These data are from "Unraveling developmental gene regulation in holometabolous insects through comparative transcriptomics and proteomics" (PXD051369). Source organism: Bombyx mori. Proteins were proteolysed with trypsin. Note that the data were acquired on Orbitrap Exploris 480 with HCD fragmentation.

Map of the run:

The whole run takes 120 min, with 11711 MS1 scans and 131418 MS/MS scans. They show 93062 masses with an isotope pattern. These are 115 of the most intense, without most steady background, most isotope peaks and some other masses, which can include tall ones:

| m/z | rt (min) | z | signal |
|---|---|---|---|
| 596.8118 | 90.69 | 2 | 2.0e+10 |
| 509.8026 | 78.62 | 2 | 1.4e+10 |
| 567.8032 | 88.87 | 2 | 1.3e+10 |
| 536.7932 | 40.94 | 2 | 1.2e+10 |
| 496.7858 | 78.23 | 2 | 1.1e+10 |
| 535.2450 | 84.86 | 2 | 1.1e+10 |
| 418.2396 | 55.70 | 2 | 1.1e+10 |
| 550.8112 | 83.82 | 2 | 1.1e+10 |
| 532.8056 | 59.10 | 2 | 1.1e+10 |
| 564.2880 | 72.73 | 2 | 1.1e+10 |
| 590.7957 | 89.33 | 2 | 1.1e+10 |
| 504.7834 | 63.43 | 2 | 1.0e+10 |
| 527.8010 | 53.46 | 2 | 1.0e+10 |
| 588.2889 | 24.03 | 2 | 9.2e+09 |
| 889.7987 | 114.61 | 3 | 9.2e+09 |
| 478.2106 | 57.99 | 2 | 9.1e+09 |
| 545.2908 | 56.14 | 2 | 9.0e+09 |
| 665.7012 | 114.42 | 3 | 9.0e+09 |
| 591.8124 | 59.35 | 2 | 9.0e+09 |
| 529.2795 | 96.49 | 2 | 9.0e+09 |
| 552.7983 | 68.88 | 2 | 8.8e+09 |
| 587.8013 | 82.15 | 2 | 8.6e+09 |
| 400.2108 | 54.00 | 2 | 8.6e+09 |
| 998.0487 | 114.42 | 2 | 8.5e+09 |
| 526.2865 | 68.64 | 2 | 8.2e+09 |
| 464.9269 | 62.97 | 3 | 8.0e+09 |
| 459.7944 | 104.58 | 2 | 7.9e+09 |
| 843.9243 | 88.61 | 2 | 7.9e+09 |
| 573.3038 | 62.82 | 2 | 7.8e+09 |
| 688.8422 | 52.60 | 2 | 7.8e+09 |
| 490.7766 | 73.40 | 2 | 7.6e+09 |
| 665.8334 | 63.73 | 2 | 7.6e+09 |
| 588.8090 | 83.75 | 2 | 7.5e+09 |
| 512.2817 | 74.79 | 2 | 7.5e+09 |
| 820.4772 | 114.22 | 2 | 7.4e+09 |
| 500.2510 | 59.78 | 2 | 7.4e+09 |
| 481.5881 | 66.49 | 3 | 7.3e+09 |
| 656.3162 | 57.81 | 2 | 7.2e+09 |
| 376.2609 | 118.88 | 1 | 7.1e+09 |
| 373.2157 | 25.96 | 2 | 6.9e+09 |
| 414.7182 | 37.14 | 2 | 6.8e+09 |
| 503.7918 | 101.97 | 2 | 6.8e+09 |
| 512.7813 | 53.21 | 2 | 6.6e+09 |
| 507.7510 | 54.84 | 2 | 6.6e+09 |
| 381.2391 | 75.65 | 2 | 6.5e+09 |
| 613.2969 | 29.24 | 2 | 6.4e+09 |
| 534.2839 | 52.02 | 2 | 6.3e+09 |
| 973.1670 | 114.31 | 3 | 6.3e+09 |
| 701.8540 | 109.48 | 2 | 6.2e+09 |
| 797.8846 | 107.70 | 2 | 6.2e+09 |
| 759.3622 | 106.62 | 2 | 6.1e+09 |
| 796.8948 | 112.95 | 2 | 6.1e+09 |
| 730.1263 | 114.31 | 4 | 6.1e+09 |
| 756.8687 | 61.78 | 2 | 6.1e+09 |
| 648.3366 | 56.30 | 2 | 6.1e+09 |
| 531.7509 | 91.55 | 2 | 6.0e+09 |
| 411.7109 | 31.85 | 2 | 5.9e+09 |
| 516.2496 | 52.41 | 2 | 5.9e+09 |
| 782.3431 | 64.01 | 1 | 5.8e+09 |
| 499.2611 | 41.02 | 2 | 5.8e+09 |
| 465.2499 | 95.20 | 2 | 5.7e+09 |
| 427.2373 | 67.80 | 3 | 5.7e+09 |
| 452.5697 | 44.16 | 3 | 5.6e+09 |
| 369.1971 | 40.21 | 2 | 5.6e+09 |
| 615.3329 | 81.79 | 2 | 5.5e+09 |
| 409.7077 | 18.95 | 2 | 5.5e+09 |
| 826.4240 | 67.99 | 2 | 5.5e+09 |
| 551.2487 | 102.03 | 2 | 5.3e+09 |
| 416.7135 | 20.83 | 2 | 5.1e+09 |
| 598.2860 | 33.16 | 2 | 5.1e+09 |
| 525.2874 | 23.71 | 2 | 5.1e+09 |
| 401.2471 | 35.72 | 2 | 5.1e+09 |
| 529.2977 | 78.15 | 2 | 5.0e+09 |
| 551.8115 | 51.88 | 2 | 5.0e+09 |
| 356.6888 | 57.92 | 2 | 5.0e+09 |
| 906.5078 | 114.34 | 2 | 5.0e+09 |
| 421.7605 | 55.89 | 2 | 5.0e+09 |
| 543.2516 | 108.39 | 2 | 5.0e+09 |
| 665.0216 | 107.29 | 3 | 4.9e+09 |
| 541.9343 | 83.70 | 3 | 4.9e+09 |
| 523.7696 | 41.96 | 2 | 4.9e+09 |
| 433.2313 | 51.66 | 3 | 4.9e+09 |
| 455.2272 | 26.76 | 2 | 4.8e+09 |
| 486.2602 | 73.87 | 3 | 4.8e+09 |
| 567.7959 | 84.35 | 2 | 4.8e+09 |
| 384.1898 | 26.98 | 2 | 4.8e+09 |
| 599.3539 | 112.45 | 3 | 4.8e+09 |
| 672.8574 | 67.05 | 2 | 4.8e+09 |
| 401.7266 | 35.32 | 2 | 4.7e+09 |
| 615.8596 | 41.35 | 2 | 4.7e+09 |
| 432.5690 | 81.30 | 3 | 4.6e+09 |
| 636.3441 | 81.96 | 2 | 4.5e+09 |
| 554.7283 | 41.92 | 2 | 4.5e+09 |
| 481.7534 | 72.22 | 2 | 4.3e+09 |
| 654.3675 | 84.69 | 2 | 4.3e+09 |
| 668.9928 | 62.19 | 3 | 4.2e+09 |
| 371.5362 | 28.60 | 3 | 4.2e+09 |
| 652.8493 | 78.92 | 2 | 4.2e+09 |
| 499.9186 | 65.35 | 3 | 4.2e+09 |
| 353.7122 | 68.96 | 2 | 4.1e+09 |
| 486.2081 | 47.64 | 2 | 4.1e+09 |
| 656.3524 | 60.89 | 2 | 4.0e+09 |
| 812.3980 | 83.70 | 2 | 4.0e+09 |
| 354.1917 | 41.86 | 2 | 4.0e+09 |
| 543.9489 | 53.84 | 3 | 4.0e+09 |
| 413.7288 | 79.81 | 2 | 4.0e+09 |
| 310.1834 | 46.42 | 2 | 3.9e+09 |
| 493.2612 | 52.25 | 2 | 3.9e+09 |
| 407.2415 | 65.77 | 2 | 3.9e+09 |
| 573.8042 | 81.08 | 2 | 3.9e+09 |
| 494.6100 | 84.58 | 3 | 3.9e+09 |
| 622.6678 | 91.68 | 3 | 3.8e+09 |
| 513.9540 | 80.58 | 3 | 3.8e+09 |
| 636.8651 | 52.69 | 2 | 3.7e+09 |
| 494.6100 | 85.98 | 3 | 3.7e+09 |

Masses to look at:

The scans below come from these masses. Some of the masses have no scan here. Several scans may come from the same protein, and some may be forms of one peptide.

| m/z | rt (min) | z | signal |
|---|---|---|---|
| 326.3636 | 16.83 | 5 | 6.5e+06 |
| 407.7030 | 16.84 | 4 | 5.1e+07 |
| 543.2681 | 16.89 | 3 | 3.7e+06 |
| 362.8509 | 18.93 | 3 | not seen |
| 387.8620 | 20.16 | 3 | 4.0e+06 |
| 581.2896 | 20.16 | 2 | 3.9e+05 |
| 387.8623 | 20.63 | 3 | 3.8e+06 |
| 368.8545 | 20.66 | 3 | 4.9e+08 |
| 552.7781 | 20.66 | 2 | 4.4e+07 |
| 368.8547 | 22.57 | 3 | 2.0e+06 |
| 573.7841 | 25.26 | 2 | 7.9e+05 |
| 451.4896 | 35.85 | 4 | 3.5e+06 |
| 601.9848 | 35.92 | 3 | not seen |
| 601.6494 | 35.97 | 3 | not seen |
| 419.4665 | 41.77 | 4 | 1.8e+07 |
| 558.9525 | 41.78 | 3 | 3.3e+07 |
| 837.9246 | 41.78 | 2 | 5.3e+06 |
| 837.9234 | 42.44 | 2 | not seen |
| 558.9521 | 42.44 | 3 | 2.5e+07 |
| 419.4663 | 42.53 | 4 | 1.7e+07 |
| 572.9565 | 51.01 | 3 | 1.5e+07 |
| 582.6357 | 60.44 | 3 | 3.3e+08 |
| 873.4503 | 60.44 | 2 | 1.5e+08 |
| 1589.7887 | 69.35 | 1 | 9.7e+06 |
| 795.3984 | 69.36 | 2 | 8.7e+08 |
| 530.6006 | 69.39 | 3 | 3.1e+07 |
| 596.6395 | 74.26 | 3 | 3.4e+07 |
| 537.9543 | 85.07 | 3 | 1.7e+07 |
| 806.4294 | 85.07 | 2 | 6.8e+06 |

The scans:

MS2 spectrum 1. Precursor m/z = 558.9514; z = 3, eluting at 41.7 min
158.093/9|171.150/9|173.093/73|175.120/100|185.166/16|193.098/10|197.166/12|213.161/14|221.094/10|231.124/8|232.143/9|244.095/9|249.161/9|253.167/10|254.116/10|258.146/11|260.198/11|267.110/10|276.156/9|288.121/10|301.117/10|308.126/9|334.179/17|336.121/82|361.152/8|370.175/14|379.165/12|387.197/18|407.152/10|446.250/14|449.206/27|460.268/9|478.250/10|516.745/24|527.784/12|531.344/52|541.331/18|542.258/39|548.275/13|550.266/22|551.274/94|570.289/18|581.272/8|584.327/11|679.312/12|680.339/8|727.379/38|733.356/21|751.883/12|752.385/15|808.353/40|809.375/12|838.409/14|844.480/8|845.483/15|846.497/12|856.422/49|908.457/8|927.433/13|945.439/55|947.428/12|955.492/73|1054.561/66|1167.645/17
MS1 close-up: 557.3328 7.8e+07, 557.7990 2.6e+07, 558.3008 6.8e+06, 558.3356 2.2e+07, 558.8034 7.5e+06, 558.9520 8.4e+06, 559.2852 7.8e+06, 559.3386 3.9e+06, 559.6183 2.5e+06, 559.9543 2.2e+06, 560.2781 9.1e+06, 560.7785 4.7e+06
Ranking:
  TADGYIVVEGKHEEK 99%
Labelled peaks: 173.09 b2, 244.10 int. ADG, 258.15 y2-H2O, 276.16 y2, 288.12 b3, 334.18 int. GYI, 336.12 int. DGY, 449.21 int. DGYI, 478.25 y8++, 527.78 y9++, 542.26 y4, 584.33 y10++, 727.38 y6, 751.88 y13++, 752.39 y13++ 13C, 838.41 y7-H2O, 856.42 y7, 955.49 y8, 1054.56 y9, 1167.65 y10

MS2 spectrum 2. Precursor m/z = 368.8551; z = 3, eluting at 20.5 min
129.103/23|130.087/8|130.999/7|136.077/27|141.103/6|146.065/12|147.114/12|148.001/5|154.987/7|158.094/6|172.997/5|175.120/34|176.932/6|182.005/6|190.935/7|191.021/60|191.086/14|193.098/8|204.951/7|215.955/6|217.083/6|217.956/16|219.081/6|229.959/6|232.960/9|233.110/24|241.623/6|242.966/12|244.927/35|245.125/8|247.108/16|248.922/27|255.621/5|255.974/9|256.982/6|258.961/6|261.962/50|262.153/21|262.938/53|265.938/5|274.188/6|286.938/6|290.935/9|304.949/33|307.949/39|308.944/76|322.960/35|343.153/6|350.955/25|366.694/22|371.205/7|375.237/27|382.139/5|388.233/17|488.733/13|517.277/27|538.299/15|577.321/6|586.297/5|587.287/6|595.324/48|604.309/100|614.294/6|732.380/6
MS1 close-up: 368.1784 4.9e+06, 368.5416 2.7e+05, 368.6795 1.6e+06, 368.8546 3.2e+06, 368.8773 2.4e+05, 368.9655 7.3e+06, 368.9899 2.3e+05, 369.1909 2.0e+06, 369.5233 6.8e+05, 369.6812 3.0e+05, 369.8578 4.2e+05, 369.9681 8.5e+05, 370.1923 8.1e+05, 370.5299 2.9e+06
Ranking:
  KDEHGYISR 99%
Labelled peaks: 136.08 Y immonium, 158.09 y1-NH3, 175.12 y1, 245.13 y2-NH3, 247.11 b4-NH3++, 255.62 b4++, 262.15 y2, 366.69 y6++, 375.24 y3, 382.14 int. DEH, 488.73 y8++, 538.30 y4, 595.32 y5, 732.38 y6

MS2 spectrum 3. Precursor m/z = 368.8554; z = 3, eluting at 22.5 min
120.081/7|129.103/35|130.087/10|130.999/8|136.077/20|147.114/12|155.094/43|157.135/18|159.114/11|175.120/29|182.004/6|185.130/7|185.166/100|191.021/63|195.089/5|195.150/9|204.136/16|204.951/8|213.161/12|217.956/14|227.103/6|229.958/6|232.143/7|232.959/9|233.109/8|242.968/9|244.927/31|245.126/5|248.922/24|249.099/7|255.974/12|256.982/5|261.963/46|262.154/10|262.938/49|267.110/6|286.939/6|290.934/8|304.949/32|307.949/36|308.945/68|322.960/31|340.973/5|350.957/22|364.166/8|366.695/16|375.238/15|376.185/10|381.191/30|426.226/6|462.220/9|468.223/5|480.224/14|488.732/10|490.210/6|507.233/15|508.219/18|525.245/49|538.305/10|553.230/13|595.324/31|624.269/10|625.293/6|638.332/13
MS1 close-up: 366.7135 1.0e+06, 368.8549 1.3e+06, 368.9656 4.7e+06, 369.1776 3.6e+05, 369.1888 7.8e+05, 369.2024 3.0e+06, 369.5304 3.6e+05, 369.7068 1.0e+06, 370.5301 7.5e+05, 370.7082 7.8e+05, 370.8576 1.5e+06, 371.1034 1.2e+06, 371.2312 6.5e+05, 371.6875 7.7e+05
The same precursor as scan 2, but 2 min later. Shared peaks include scan 2's y1, y2, y3, y4, y5, y6++ and y8++.
Ranking:
  KDEHGYISR 90%
Labelled peaks: 136.08 Y immonium, 175.12 y1, 227.10 b2-NH3, 245.13 y2-NH3, 262.15 y2, 366.70 y6++, 375.24 y3, 480.22 y8-NH3++, 488.73 y8++, 538.31 y4, 595.32 y5

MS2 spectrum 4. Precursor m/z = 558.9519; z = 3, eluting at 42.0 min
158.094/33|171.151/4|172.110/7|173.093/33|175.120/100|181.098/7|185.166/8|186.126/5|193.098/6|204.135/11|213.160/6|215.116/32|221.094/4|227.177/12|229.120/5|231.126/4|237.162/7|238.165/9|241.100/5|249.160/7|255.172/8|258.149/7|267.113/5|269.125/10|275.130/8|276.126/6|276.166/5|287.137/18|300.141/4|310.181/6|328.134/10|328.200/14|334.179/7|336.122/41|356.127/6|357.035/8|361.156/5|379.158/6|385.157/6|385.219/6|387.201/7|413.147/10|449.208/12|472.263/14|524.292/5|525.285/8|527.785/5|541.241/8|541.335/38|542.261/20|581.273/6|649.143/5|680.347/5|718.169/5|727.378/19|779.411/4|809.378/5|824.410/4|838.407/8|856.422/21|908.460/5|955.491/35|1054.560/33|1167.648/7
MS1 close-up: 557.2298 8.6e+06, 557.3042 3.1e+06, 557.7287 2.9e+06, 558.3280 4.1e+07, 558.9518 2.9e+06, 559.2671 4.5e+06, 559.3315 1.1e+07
Same precursor as scan 1 and at about the same time. The peaks in common include that scan's b2, y4, y6, y7, y8, y9, y9++ and y10.
Ranking:
  TADGYIVVEGKHEEK 99%
Labelled peaks: 173.09 b2, 258.15 y2-H2O, 334.18 int. GYI, 336.12 int. DGY, 449.21 int. DGYI, 527.79 y9++, 542.26 y4, 727.38 y6, 838.41 y7-H2O, 856.42 y7, 955.49 y8, 1054.56 y9, 1167.65 y10

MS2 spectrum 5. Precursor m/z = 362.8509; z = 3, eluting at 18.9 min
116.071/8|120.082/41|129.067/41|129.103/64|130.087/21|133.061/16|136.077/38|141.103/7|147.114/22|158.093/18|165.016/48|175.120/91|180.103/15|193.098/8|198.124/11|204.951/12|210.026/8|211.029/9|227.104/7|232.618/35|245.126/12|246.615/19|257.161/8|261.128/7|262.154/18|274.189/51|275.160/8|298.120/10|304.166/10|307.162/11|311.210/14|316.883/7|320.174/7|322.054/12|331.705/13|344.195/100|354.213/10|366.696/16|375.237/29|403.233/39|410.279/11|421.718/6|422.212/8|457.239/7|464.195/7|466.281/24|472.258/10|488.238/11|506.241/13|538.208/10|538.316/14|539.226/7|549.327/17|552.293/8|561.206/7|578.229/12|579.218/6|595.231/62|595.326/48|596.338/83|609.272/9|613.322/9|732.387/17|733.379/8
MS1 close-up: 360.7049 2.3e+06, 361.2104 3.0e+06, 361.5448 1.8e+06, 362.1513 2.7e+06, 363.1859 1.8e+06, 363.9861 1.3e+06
Compared with scan 2, this peptide measures about 18.01 Da lighter. The peaks in common include scan 2's y1, y2, y3, y5, y6 and y6++. Shifted by that mass, divided by the ion's charge: scan 2's b4++ to 246.62.
Ranking:
  KDE(-18.01)HGYISR 80%
  KD(-18.01)EHGYISR 10%
Too few site-determining ions to place the modification firmly.
Labelled peaks (first sequence): 136.08 Y immonium, 158.09 y1-NH3, 175.12 y1, 227.10 b2-NH3, 245.13 y2-NH3, 246.62 b4++, 262.15 y2, 366.70 y6++, 375.24 y3, 422.21 y7++, 595.33 y5, 732.39 y6

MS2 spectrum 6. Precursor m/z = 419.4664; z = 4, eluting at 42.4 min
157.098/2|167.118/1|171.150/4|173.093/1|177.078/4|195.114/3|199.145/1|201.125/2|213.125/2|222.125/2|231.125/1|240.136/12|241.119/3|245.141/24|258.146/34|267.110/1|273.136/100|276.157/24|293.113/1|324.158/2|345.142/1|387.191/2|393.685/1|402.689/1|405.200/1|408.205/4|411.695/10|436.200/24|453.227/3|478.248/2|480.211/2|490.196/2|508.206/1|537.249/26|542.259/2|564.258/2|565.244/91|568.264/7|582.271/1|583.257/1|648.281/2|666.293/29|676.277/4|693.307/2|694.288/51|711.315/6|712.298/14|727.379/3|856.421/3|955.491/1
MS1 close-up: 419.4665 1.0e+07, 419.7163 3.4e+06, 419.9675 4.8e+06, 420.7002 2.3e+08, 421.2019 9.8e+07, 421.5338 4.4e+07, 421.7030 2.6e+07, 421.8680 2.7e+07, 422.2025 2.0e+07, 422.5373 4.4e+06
Same neutral mass as scan 4, in a different charge state and at about the same time. Recurring here: that scan's b2, y4, y6, y7 and y8.
Ranking:
  TADGYIVVEGKHEEK 90%
Labelled peaks: 173.09 b2, 258.15 y2-H2O, 276.16 y2, 345.14 b4, 387.19 y3-H2O, 405.20 y3, 478.25 y8++, 480.21 a5, 490.20 b5-H2O, 508.21 b5, 542.26 y4, 727.38 y6, 856.42 y7, 955.49 y8

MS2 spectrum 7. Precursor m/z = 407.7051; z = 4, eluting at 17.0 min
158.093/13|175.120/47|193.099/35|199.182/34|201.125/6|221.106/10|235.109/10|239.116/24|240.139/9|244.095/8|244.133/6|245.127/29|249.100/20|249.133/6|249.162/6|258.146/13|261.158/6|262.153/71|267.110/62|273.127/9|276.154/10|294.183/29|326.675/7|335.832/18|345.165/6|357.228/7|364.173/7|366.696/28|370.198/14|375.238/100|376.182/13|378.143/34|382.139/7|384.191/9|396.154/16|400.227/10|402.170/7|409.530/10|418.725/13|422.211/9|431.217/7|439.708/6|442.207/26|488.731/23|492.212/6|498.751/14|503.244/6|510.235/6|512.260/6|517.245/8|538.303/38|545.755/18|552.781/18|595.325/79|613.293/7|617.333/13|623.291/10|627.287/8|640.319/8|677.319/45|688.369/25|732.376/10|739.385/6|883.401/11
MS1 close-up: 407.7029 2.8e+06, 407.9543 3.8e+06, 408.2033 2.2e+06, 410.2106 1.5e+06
Compared with scan 3, the neutral mass is about 523.25 Da heavier. The peaks in common include scan 3's y1, y2, y3, y4, y5, y6++ and y8++.
Ranking:
  HEEKKDEHGYISR 99%
Labelled peaks: 158.09 y1-NH3, 175.12 y1, 201.13 int. IS, 239.12 a2, 244.13 int. KD, 245.13 y2-NH3, 249.10 b2-H2O, 258.15 int. EK, 262.15 y2, 267.11 b2, 326.68 b5++, 345.17 b8+++, 357.23 y3-H2O, 364.17 b9+++, 366.70 y6++, 375.24 y3, 378.14 b3-H2O, 382.14 int. DEH, 384.19 b6++, 396.15 b3, 422.21 y7-H2O++, 431.22 y7++, 439.71 b7-H2O++, 488.73 y8++, 510.24 int. KDEH, 517.25 b8++, 538.30 y4, 545.76 b9++, 552.78 y9++, 595.33 y5, 627.29 b10++, 732.38 y6

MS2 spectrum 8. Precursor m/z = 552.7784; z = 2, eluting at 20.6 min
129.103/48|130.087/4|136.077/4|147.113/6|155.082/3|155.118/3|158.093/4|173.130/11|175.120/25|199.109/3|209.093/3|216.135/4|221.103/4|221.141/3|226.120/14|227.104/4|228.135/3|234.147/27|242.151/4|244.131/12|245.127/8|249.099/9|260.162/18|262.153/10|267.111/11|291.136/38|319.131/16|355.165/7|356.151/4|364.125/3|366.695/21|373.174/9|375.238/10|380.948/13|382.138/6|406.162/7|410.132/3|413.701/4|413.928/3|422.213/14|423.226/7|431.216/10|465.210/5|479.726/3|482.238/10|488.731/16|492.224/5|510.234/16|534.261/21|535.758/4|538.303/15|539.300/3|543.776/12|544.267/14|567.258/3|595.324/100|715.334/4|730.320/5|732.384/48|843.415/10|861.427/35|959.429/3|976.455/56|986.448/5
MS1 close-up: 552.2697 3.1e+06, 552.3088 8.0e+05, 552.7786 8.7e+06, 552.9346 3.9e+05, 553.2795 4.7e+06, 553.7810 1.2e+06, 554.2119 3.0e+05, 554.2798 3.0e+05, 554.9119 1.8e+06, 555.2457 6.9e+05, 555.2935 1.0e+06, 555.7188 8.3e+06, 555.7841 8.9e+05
Same neutral mass as scan 2, in a different charge state and at about the same time. Recurring here: scan 2's y1, y2, y3, y4, y5, y6, y6++ and y8++.
Ranking:
  KDEHGYISR 99%
Labelled peaks: 136.08 Y immonium, 158.09 y1-NH3, 175.12 y1, 216.14 a2, 226.12 b2-H2O, 227.10 b2-NH3, 244.13 b2, 245.13 y2-NH3, 249.10 int. EH-H2O, 262.15 y2, 267.11 int. EH, 355.17 b3-H2O, 356.15 b3-NH3, 364.13 int. DEH-H2O, 366.70 y6++, 373.17 b3, 375.24 y3, 382.14 int. DEH, 422.21 y7-H2O++, 431.22 y7++, 479.73 y8-H2O++, 482.24 a4, 488.73 y8++, 492.22 b4-H2O, 510.23 b4, 538.30 y4, 543.78 precursor-H2O++, 544.27 precursor-NH3++, 567.26 b5, 595.32 y5, 730.32 b6, 732.38 y6, 861.43 y7, 959.43 y8-NH3, 976.46 y8

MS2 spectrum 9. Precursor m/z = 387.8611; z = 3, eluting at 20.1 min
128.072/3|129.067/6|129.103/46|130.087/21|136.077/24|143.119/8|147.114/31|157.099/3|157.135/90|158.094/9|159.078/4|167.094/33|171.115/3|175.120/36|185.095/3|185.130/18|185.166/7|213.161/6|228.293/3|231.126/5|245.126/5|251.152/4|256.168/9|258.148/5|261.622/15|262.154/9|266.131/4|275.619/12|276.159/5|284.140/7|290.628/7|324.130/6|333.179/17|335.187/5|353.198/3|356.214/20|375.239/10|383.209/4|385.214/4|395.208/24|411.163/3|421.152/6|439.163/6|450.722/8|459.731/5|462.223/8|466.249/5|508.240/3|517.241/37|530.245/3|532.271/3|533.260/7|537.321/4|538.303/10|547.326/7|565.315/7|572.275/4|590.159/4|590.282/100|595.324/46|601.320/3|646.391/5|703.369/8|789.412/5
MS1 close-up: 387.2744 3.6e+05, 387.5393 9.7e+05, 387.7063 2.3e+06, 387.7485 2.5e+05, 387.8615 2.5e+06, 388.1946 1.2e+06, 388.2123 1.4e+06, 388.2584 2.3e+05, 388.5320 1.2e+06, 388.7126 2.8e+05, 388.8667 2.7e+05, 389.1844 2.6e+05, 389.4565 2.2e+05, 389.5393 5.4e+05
Against scan 3, the neutral mass is about 57.02 Da heavier. The peaks in common include that scan's y1, y2, y3, y4 and y5. Shifted by that mass, divided by the ion's charge: scan 3's y6++ to 395.21, y8++ to 517.24.
Ranking:
  KDEH(+57.02)GYISR 90%
Labelled peaks: 136.08 Y immonium, 158.09 y1-NH3, 175.12 y1, 245.13 y2-NH3, 262.15 y2, 275.62 b4-NH3++, 375.24 y3, 395.21 y6++, 421.15 int. DEH(+57.02)-H2O, 439.16 int. DEH(+57.02), 450.72 b7++, 459.73 y7++, 508.24 y8-H2O++, 517.24 y8++, 538.30 y4, 595.32 y5, 789.41 y6

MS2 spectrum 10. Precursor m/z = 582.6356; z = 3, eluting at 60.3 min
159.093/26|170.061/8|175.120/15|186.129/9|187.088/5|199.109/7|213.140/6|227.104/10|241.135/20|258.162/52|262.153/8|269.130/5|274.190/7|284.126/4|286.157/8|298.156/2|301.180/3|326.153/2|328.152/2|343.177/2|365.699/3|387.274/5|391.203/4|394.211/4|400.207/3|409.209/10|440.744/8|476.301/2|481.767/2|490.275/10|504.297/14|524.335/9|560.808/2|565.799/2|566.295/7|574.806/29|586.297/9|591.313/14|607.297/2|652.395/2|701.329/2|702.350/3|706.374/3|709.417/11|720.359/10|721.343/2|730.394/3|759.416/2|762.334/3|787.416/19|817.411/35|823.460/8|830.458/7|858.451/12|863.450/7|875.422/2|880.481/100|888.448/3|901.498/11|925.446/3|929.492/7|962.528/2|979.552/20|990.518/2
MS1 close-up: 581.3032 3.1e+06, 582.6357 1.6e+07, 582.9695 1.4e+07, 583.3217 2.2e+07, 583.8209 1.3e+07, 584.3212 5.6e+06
Ranking:
  RYALPEGAAPETVESR 99%
Labelled peaks: 175.12 y1, 262.15 y2, 284.13 int. PEG, 301.18 b5++, 328.15 int. PET, 365.70 b6++, 394.21 b7++, 400.21 y7-H2O++, 409.21 y7++, 476.30 a4, 504.30 b4, 591.31 y5, 702.35 y6-H2O, 720.36 y6, 730.39 b6, 759.42 a7, 787.42 b7, 817.41 y7, 830.46 a8, 858.45 b8, 888.45 y8, 901.50 a9, 929.49 b9

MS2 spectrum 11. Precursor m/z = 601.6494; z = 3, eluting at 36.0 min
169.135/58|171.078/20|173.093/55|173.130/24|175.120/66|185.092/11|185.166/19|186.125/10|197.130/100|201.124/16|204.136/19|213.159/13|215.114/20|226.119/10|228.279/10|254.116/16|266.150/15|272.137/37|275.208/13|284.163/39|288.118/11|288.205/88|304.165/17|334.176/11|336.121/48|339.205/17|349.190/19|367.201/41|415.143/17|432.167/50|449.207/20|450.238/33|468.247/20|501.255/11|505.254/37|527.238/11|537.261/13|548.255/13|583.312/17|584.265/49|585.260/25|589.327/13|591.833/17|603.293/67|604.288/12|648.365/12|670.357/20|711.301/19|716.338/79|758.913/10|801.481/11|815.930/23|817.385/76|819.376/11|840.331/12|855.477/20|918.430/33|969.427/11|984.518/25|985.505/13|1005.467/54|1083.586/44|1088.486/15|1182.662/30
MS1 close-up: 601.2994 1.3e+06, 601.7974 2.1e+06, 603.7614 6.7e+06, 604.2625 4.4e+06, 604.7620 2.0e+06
Compared with scan 6, the neutral mass is about 128.09 Da heavier. Recurring here: scan 6's b2. Moved by the same mass: that scan's y4 to 670.36 (y5 here), y6 to 855.48 (y7 here), y7 to 984.52 (y8 here), y8 to 1083.59 (y9 here).
Ranking:
  TADGYIVVEGKHEEKK 99%
Labelled peaks: 173.09 b2, 275.21 y2, 288.12 b3, 583.31 y10-NH3++, 591.83 y10++, 603.29 b6-H2O, 648.37 y11++, 670.36 y5, 815.93 y14++, 855.48 y7, 984.52 y8, 1083.59 y9, 1182.66 y10

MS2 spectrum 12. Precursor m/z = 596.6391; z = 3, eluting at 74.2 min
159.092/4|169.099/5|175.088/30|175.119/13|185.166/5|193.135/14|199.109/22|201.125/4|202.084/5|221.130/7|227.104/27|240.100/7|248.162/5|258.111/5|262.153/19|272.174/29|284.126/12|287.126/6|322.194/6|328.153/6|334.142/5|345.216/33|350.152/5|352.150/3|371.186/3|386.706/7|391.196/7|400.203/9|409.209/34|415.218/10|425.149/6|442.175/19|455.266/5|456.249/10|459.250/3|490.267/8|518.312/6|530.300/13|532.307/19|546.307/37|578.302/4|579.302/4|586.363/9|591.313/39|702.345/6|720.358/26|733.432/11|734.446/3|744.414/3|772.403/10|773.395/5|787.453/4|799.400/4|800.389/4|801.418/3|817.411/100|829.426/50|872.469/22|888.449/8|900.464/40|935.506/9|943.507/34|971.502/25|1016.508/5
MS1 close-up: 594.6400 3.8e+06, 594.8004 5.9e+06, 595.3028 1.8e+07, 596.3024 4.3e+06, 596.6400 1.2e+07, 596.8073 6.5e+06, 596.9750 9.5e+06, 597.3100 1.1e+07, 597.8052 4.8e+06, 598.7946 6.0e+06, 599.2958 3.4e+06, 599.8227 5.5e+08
Compared with scan 10, the neutral mass is about 42.01 Da heavier. The peaks in common include scan 10's y1, y2, y5, y6, y7, y7++ and y8. Moved by the same mass, divided by the ion's charge: that scan's b4 to 546.31, b6 to 772.40, b6++ to 386.71, b7 to 829.43, b7++ to 415.22.
Ranking:
  (+42.01)-RYALPEGAAPETVESR 80%
Labelled peaks: 169.10 int. AP, 175.12 y1, 199.11 int. PE-CO, 201.13 int. TV, 227.10 int. PE, 240.10 int. EGA-H2O, 258.11 int. EGA, 262.15 y2, 284.13 int. PEG, 328.15 int. PET, 386.71 b6++, 391.20 y3, 400.20 y7-H2O++, 409.21 y7++, 415.22 b7++, 490.27 y4, 518.31 a4, 546.31 b4, 591.31 y5, 702.35 y6-H2O, 720.36 y6, 744.41 a6, 772.40 b6, 799.40 y7-H2O, 800.39 y7-NH3, 817.41 y7, 829.43 b7, 872.47 a8, 888.45 y8, 900.46 b8, 943.51 a9, 971.50 b9, 1016.51 y10

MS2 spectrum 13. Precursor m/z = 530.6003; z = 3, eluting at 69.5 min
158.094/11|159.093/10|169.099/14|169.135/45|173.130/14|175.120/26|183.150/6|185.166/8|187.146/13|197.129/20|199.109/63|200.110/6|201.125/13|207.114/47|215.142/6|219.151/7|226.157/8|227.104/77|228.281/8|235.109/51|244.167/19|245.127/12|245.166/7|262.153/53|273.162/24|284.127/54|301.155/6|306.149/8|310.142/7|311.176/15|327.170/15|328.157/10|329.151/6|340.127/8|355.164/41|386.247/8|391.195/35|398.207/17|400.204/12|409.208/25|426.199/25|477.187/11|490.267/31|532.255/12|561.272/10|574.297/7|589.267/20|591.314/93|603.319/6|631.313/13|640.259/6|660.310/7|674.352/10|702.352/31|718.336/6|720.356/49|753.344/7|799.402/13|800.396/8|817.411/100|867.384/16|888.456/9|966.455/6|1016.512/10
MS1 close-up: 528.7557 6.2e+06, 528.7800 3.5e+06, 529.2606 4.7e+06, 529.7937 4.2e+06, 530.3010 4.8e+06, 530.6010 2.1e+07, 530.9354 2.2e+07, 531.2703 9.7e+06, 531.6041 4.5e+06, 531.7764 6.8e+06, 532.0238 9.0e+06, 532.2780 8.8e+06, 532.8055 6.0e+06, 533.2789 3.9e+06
Compared with scan 10, the neutral mass is about 156.11 Da lighter. Shared peaks include scan 10's y1, y2, y5, y6, y7, y7++ and y8. Moved by the same mass: that scan's b6 to 574.30 (b5 here), b7 to 631.31 (b6 here), b8 to 702.35 (b7 here).
Ranking:
  YALPEGAAPETVESR 99%
Labelled peaks: 158.09 y1-NH3, 169.10 int. AP, 173.13 int. TV-CO, 175.12 y1, 199.11 int. PE-CO, 201.13 int. TV, 207.11 a2, 227.10 int. PE, 235.11 b2, 245.13 y2-NH3, 262.15 y2, 284.13 int. PEG, 329.15 int. EGAA, 355.16 int. PEGA, 391.20 y3, 400.20 y7-H2O++, 409.21 y7++, 426.20 int. PEGAA, 490.27 y4, 574.30 b5, 591.31 y5, 603.32 a6, 631.31 b6, 674.35 a7, 702.35 b7, 720.36 y6, 799.40 y7-H2O, 817.41 y7, 888.46 y8, 1016.51 y10

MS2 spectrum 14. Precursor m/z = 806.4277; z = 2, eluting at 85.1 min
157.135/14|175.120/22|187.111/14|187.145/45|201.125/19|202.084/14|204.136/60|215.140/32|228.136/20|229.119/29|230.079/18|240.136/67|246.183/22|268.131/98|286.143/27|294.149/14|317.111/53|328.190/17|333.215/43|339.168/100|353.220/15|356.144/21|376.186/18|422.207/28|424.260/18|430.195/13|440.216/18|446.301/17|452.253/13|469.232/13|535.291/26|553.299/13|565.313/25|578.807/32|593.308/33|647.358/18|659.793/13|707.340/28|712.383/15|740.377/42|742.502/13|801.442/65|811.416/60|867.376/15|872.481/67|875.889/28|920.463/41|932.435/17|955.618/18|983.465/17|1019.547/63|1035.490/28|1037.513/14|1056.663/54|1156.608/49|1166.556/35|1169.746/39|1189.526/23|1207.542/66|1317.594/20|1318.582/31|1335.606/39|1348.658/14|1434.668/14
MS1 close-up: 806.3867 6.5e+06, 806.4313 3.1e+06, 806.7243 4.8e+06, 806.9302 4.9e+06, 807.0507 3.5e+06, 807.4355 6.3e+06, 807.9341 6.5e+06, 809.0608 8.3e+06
Ranking:
  LDVQHFAPEEISVK 99%
Labelled peaks: 201.13 a2, 229.12 b2, 246.18 y2, 328.19 b3, 333.22 y3, 446.30 y4, 469.23 int. PEEI, 565.31 a5, 578.81 y10++, 593.31 b5, 712.38 a6, 740.38 b6, 801.44 y7, 811.42 b7, 872.48 y8, 1019.55 y9, 1037.51 b9, 1156.61 y10, 1166.56 b10, 1348.66 b12-H2O

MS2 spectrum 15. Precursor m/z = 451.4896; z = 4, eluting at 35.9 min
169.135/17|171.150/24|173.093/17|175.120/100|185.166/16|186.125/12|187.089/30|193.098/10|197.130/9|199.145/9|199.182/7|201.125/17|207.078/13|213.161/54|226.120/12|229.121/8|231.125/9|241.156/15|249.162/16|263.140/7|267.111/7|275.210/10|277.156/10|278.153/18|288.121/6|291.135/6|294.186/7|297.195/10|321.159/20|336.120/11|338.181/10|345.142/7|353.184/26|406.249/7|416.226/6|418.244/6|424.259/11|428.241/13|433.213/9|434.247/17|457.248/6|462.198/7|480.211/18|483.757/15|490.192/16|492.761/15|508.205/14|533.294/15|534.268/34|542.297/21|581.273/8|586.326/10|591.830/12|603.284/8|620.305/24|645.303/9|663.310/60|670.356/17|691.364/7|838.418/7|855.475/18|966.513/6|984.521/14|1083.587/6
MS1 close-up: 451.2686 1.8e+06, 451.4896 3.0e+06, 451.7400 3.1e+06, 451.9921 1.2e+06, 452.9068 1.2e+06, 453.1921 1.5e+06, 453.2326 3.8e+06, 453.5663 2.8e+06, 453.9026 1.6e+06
The same neutral mass as scan 11, at another charge and at about the same time. Recurring here: scan 11's b2, b3, y2, y5, y7, y8, y9 and y10++.
Ranking:
  TADGYIVVEGKHEEKK 99%
Labelled peaks: 173.09 b2, 275.21 y2, 288.12 b3, 336.12 int. DGY, 345.14 b4, 428.24 y7++, 480.21 a5, 483.76 y8-H2O++, 490.19 b5-H2O, 492.76 y8++, 508.21 b5, 533.29 y4, 542.30 y9++, 591.83 y10++, 603.28 b6-H2O, 670.36 y5, 855.48 y7, 966.51 y8-H2O, 984.52 y8, 1083.59 y9

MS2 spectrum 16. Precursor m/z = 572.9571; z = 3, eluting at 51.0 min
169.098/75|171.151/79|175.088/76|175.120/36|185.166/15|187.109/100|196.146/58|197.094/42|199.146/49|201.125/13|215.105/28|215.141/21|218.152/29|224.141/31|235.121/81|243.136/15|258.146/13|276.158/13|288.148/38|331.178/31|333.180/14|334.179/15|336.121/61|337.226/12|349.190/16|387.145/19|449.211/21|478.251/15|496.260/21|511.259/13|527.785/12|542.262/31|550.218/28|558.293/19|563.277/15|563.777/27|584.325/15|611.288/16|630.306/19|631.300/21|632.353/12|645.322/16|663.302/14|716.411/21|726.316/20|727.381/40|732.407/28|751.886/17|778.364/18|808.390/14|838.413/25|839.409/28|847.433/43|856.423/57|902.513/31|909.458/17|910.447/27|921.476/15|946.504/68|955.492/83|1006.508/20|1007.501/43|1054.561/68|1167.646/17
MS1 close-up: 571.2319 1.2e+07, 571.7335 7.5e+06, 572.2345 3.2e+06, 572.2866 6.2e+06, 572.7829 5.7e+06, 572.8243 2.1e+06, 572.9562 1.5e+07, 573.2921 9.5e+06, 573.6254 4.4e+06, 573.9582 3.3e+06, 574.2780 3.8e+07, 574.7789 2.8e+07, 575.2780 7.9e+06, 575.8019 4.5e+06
Compared with scan 6, the neutral mass is about 42.01 Da heavier. Shared peaks include scan 6's y2, y4, y6, y7, y8 and y8++. Shifted by that mass: that scan's b2 to 215.11, b5 to 550.22.
Ranking:
  (+42.01)-TADGYIVVEGKHEEK 80%
Labelled peaks: 187.11 a2, 197.09 b2-H2O, 215.11 b2, 258.15 y2-H2O, 276.16 y2, 334.18 int. GYI, 336.12 int. DGY, 478.25 y8++, 527.79 y9++, 542.26 y4, 550.22 b5, 584.33 y10++, 663.30 b6, 727.38 y6, 751.89 y13++, 838.41 y7-H2O, 856.42 y7, 955.49 y8, 1054.56 y9, 1167.65 y10

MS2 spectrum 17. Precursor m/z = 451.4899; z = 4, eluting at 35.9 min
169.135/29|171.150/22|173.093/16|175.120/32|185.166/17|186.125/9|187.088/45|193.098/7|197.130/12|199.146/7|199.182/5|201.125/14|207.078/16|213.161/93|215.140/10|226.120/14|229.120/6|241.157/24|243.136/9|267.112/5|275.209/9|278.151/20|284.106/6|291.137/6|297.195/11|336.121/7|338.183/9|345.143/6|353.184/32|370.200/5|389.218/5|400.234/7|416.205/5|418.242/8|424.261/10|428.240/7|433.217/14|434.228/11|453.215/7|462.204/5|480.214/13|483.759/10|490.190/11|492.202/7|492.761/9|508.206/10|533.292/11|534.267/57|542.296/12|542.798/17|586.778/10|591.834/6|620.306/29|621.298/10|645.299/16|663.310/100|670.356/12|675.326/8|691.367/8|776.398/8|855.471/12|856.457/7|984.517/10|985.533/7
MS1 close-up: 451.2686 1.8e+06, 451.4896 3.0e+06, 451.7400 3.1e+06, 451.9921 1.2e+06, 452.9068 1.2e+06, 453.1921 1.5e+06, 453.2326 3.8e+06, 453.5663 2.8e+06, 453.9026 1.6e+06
The same precursor as scan 15 and at about the same time. The peaks in common include scan 15's y4, y5, y7, y7++, y8, y8++, y9++ and y10++.
Ranking:
  TADGYIVVEGKHEEKK 99%
Labelled peaks: 173.09 b2, 275.21 y2, 345.14 b4, 428.24 y7++, 480.21 a5, 483.76 y8-H2O++, 490.19 b5-H2O, 492.76 y8++, 508.21 b5, 533.29 y4, 542.30 y9++, 591.83 y10++, 621.30 b6, 670.36 y5, 855.47 y7, 984.52 y8

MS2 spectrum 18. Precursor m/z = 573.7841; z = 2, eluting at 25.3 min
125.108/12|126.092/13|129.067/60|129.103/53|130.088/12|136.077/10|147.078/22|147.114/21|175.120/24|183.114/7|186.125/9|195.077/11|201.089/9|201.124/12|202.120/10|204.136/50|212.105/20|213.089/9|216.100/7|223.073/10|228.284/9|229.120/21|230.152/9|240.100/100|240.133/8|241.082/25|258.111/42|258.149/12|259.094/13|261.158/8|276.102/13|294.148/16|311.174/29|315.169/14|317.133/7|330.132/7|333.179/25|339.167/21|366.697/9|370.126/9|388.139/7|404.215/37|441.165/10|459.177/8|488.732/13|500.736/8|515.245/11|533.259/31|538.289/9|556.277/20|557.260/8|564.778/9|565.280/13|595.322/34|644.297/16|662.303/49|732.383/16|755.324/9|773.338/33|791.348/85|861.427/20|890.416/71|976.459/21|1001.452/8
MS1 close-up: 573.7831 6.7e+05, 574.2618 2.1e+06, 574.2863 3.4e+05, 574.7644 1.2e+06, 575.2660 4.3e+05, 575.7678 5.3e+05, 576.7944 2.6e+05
Ranking:
  K(+42.01)DEHGYISR 35%
Labelled peaks: 126.09 K(ac)-NH3 immonium, 136.08 Y immonium, 175.12 y1, 258.15 a2, 366.70 y6++, 488.73 y8++, 564.78 precursor-H2O++, 595.32 y5, 732.38 y6, 861.43 y7, 976.46 y8

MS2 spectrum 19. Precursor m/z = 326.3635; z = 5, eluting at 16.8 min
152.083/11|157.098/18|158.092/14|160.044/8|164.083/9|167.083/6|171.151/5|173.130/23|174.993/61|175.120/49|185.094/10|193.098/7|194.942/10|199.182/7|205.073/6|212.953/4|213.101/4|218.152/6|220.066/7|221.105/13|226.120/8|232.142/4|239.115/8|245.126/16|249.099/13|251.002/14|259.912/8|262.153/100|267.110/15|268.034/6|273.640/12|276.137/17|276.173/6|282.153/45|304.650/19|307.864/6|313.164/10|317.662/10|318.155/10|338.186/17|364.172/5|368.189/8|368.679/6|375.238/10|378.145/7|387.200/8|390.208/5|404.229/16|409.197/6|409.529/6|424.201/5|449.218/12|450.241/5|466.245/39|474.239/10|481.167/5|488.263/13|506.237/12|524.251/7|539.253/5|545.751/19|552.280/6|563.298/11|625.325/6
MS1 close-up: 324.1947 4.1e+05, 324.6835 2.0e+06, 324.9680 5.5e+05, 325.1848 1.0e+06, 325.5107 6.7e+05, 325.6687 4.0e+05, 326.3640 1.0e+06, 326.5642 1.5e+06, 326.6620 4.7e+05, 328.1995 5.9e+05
Same neutral mass as scan 7, at another charge and at about the same time. Shared peaks include that scan's b2, b9++, b9+++, y1, y2 and y3.
Ranking:
  HEEKKDEHGYISR 98%
Labelled peaks: 158.09 y1-NH3, 175.12 y1, 239.12 a2, 245.13 y2-NH3, 249.10 b2-H2O, 262.15 y2, 267.11 b2, 364.17 b9+++, 375.24 y3, 378.15 b3-H2O, 506.24 b4-H2O, 524.25 b4, 545.75 b9++

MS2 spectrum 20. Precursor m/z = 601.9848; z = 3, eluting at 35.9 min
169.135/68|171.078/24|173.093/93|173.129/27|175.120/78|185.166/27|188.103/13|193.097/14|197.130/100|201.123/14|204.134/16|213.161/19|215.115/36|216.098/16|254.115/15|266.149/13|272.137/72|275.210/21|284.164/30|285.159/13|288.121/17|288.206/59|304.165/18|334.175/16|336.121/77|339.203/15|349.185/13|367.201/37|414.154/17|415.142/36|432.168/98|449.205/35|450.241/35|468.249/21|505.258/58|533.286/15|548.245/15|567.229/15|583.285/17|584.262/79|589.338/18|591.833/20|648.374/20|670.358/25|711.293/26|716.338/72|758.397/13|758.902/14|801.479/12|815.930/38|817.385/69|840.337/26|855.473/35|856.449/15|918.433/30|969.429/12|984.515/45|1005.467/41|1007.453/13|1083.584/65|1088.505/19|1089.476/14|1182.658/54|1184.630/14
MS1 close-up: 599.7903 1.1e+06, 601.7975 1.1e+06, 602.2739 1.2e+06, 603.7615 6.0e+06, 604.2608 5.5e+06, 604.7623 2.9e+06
Ranking:
  TADGYIVVEGKHEEKK isolated at M+1 99%
Labelled peaks: 173.09 b2, 275.21 y2, 288.12 b3, 336.12 int. DGY, 449.21 int. DGYI, 591.83 y10++, 648.37 y11++, 670.36 y5, 815.93 y14++, 855.47 y7, 984.52 y8, 1083.58 y9, 1182.66 y10

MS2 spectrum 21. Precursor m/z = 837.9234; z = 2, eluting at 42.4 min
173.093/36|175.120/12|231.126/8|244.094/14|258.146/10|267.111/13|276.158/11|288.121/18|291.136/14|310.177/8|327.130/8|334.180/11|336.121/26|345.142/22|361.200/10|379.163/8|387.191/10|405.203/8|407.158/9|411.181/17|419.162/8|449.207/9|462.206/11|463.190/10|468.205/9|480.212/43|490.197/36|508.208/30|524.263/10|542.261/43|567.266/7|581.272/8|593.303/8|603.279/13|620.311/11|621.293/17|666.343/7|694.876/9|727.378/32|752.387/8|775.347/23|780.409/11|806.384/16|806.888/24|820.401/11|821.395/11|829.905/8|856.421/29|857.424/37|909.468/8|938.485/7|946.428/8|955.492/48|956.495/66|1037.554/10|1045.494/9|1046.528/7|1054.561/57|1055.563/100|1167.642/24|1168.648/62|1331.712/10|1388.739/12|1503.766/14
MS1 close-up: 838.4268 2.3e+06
Same neutral mass as scan 1, in a different charge state. Recurring here: that scan's b3, y2, y4, y6, y7, y8, y9 and y10.
Ranking:
  TADGYIVVEGKHEEK 99%
Labelled peaks: 173.09 b2, 244.09 int. ADG, 258.15 y2-H2O, 276.16 y2, 288.12 b3, 327.13 b4-H2O, 334.18 int. GYI, 336.12 int. DGY, 345.14 b4, 387.19 y3-H2O, 405.20 y3, 407.16 int. ADGY, 449.21 int. DGYI, 480.21 a5, 490.20 b5-H2O, 508.21 b5, 542.26 y4, 603.28 b6-H2O, 621.29 b6, 727.38 y6, 856.42 y7, 955.49 y8, 1054.56 y9, 1167.64 y10

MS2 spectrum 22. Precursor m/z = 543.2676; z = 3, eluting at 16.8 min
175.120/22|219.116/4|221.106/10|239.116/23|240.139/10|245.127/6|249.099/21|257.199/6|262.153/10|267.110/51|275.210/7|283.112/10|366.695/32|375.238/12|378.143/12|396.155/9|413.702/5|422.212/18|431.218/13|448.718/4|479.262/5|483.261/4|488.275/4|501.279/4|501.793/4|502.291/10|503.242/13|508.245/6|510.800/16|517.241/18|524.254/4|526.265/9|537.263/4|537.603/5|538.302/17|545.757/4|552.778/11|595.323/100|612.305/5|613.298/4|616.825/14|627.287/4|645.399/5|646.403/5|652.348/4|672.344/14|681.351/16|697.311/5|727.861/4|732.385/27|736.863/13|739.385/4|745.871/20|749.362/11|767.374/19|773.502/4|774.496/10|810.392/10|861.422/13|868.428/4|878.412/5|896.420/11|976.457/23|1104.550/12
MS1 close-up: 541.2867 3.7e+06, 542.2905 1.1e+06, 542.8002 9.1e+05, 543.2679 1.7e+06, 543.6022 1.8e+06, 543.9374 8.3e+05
The same neutral mass as scan 19, in a different charge state and at about the same time. Recurring here: that scan's b2, b4, b9++, y1, y2 and y3.
Ranking:
  HEEKKDEHGYISR 99%
Labelled peaks: 175.12 y1, 239.12 a2, 245.13 y2-NH3, 249.10 b2-H2O, 257.20 int. KK, 262.15 y2, 267.11 b2, 366.70 y6++, 375.24 y3, 378.14 b3-H2O, 396.16 b3, 422.21 y7-H2O++, 431.22 y7++, 448.72 b7++, 517.24 b8++, 524.25 b4, 537.26 precursor-H2O+++, 537.60 precursor-H2O+++ 13C, 538.30 y4, 545.76 b9++, 552.78 y9++, 595.32 y5, 616.83 y10++, 627.29 b10++, 652.35 b5, 672.34 y11-H2O++, 681.35 y11++, 732.39 y6, 736.86 y12-H2O++, 745.87 y12++, 749.36 b6-H2O, 767.37 b6, 861.42 y7, 868.43 a7, 878.41 b7-H2O, 896.42 b7, 976.46 y8, 1104.55 y9

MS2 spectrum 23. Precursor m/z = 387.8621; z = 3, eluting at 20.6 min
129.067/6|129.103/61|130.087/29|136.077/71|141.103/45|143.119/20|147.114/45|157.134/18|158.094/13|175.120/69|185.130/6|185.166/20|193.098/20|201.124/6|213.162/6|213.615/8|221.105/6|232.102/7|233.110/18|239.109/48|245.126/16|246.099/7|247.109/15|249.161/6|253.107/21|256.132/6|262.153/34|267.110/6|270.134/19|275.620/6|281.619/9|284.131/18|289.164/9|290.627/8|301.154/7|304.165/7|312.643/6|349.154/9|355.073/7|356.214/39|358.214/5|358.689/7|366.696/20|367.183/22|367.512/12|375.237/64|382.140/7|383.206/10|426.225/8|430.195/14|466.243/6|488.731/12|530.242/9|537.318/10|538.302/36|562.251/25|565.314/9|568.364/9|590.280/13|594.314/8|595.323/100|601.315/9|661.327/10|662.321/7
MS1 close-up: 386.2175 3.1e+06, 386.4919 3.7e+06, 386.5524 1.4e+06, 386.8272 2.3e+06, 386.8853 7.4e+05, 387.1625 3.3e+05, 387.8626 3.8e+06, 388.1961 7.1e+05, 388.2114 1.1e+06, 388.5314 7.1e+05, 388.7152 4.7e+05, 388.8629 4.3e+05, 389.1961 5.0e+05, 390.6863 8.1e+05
Ranking:
  K(+57.02)DEHGYISR 40%
  (+57.02)-KDEHGYISR 20%
  KD(+57.02)EHGYISR 10%
Too few site-determining ions to place the modification firmly.
Labelled peaks (first sequence): 136.08 Y immonium, 158.09 y1-NH3, 175.12 y1, 201.12 int. IS, 245.13 y2-NH3, 262.15 y2, 267.11 int. EH, 275.62 b4-NH3++, 284.13 b4++, 301.15 b2, 312.64 b5++, 358.21 y3-NH3, 366.70 y6++, 375.24 y3, 382.14 int. DEH, 430.20 b3, 488.73 y8++, 538.30 y4, 595.32 y5

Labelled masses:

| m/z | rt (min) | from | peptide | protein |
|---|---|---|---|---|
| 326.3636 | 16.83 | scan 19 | HEEKKDEHGYISR | Hsp20.4 |
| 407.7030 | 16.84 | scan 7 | HEEKKDEHGYISR | Hsp20.4 |
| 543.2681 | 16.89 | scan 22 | HEEKKDEHGYISR | Hsp20.4 |
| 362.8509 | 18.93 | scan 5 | KDE(-18.01)HGYISR (site uncertain) | Hsp20.4 |
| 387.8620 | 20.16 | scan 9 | KDEH(+57.02)GYISR | Hsp20.4 |
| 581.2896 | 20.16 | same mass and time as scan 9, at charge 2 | KDEH(+57.02)GYISR | Hsp20.4 |
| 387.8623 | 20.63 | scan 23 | K(+57.02)DEHGYISR (only a guess) | Hsp20.4, if the peptide is right |
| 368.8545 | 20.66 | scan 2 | KDEHGYISR | Hsp20.4 |
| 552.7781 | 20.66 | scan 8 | KDEHGYISR | Hsp20.4 |
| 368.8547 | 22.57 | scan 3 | KDEHGYISR | Hsp20.4 |
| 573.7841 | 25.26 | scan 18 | K(+42.01)DEHGYISR (only a guess) | Hsp20.4, if the peptide is right |
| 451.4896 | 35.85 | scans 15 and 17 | TADGYIVVEGKHEEKK | Hsp20.4 |
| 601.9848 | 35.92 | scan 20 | TADGYIVVEGKHEEKK isolated at M+1 | Hsp20.4 |
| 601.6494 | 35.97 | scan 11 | TADGYIVVEGKHEEKK | Hsp20.4 |
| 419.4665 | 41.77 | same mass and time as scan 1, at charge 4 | TADGYIVVEGKHEEK | Hsp20.4 |
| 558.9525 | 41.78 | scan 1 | TADGYIVVEGKHEEK | Hsp20.4 |
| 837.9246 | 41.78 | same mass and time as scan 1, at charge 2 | TADGYIVVEGKHEEK | Hsp20.4 |
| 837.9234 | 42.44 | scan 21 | TADGYIVVEGKHEEK | Hsp20.4 |
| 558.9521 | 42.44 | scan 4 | TADGYIVVEGKHEEK | Hsp20.4 |
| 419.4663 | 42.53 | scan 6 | TADGYIVVEGKHEEK | Hsp20.4 |
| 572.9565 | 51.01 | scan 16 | (+42.01)-TADGYIVVEGKHEEK (uncertain) | Hsp20.4, if the peptide is right |
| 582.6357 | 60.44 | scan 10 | RYALPEGAAPETVESR | Hsp20.4 |
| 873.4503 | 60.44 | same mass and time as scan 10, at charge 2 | RYALPEGAAPETVESR | Hsp20.4 |
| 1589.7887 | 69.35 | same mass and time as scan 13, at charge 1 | YALPEGAAPETVESR | Hsp20.4 |
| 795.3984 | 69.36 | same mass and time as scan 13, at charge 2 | YALPEGAAPETVESR | Hsp20.4 |
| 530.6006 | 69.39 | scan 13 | YALPEGAAPETVESR | Hsp20.4 |
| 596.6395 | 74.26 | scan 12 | (+42.01)-RYALPEGAAPETVESR (uncertain) | Hsp20.4, if the peptide is right |
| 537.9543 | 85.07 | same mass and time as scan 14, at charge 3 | LDVQHFAPEEISVK | Hsp20.4 |
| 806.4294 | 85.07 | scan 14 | LDVQHFAPEEISVK | Hsp20.4 |

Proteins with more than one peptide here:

- Scans 1, 2, 3, 4, 5, 6, 7, 8, 9, 10, 11, 13, 14, 15, 17, 19, 20, 21 and 22: 7 peptides of Heat shock protein hsp20.4 (Hsp20.4, Q9GSB6). These scans cover residues 75-112 and 117-132 of its 181 residues. Scans 12, 16, 18 and 23 may belong here too.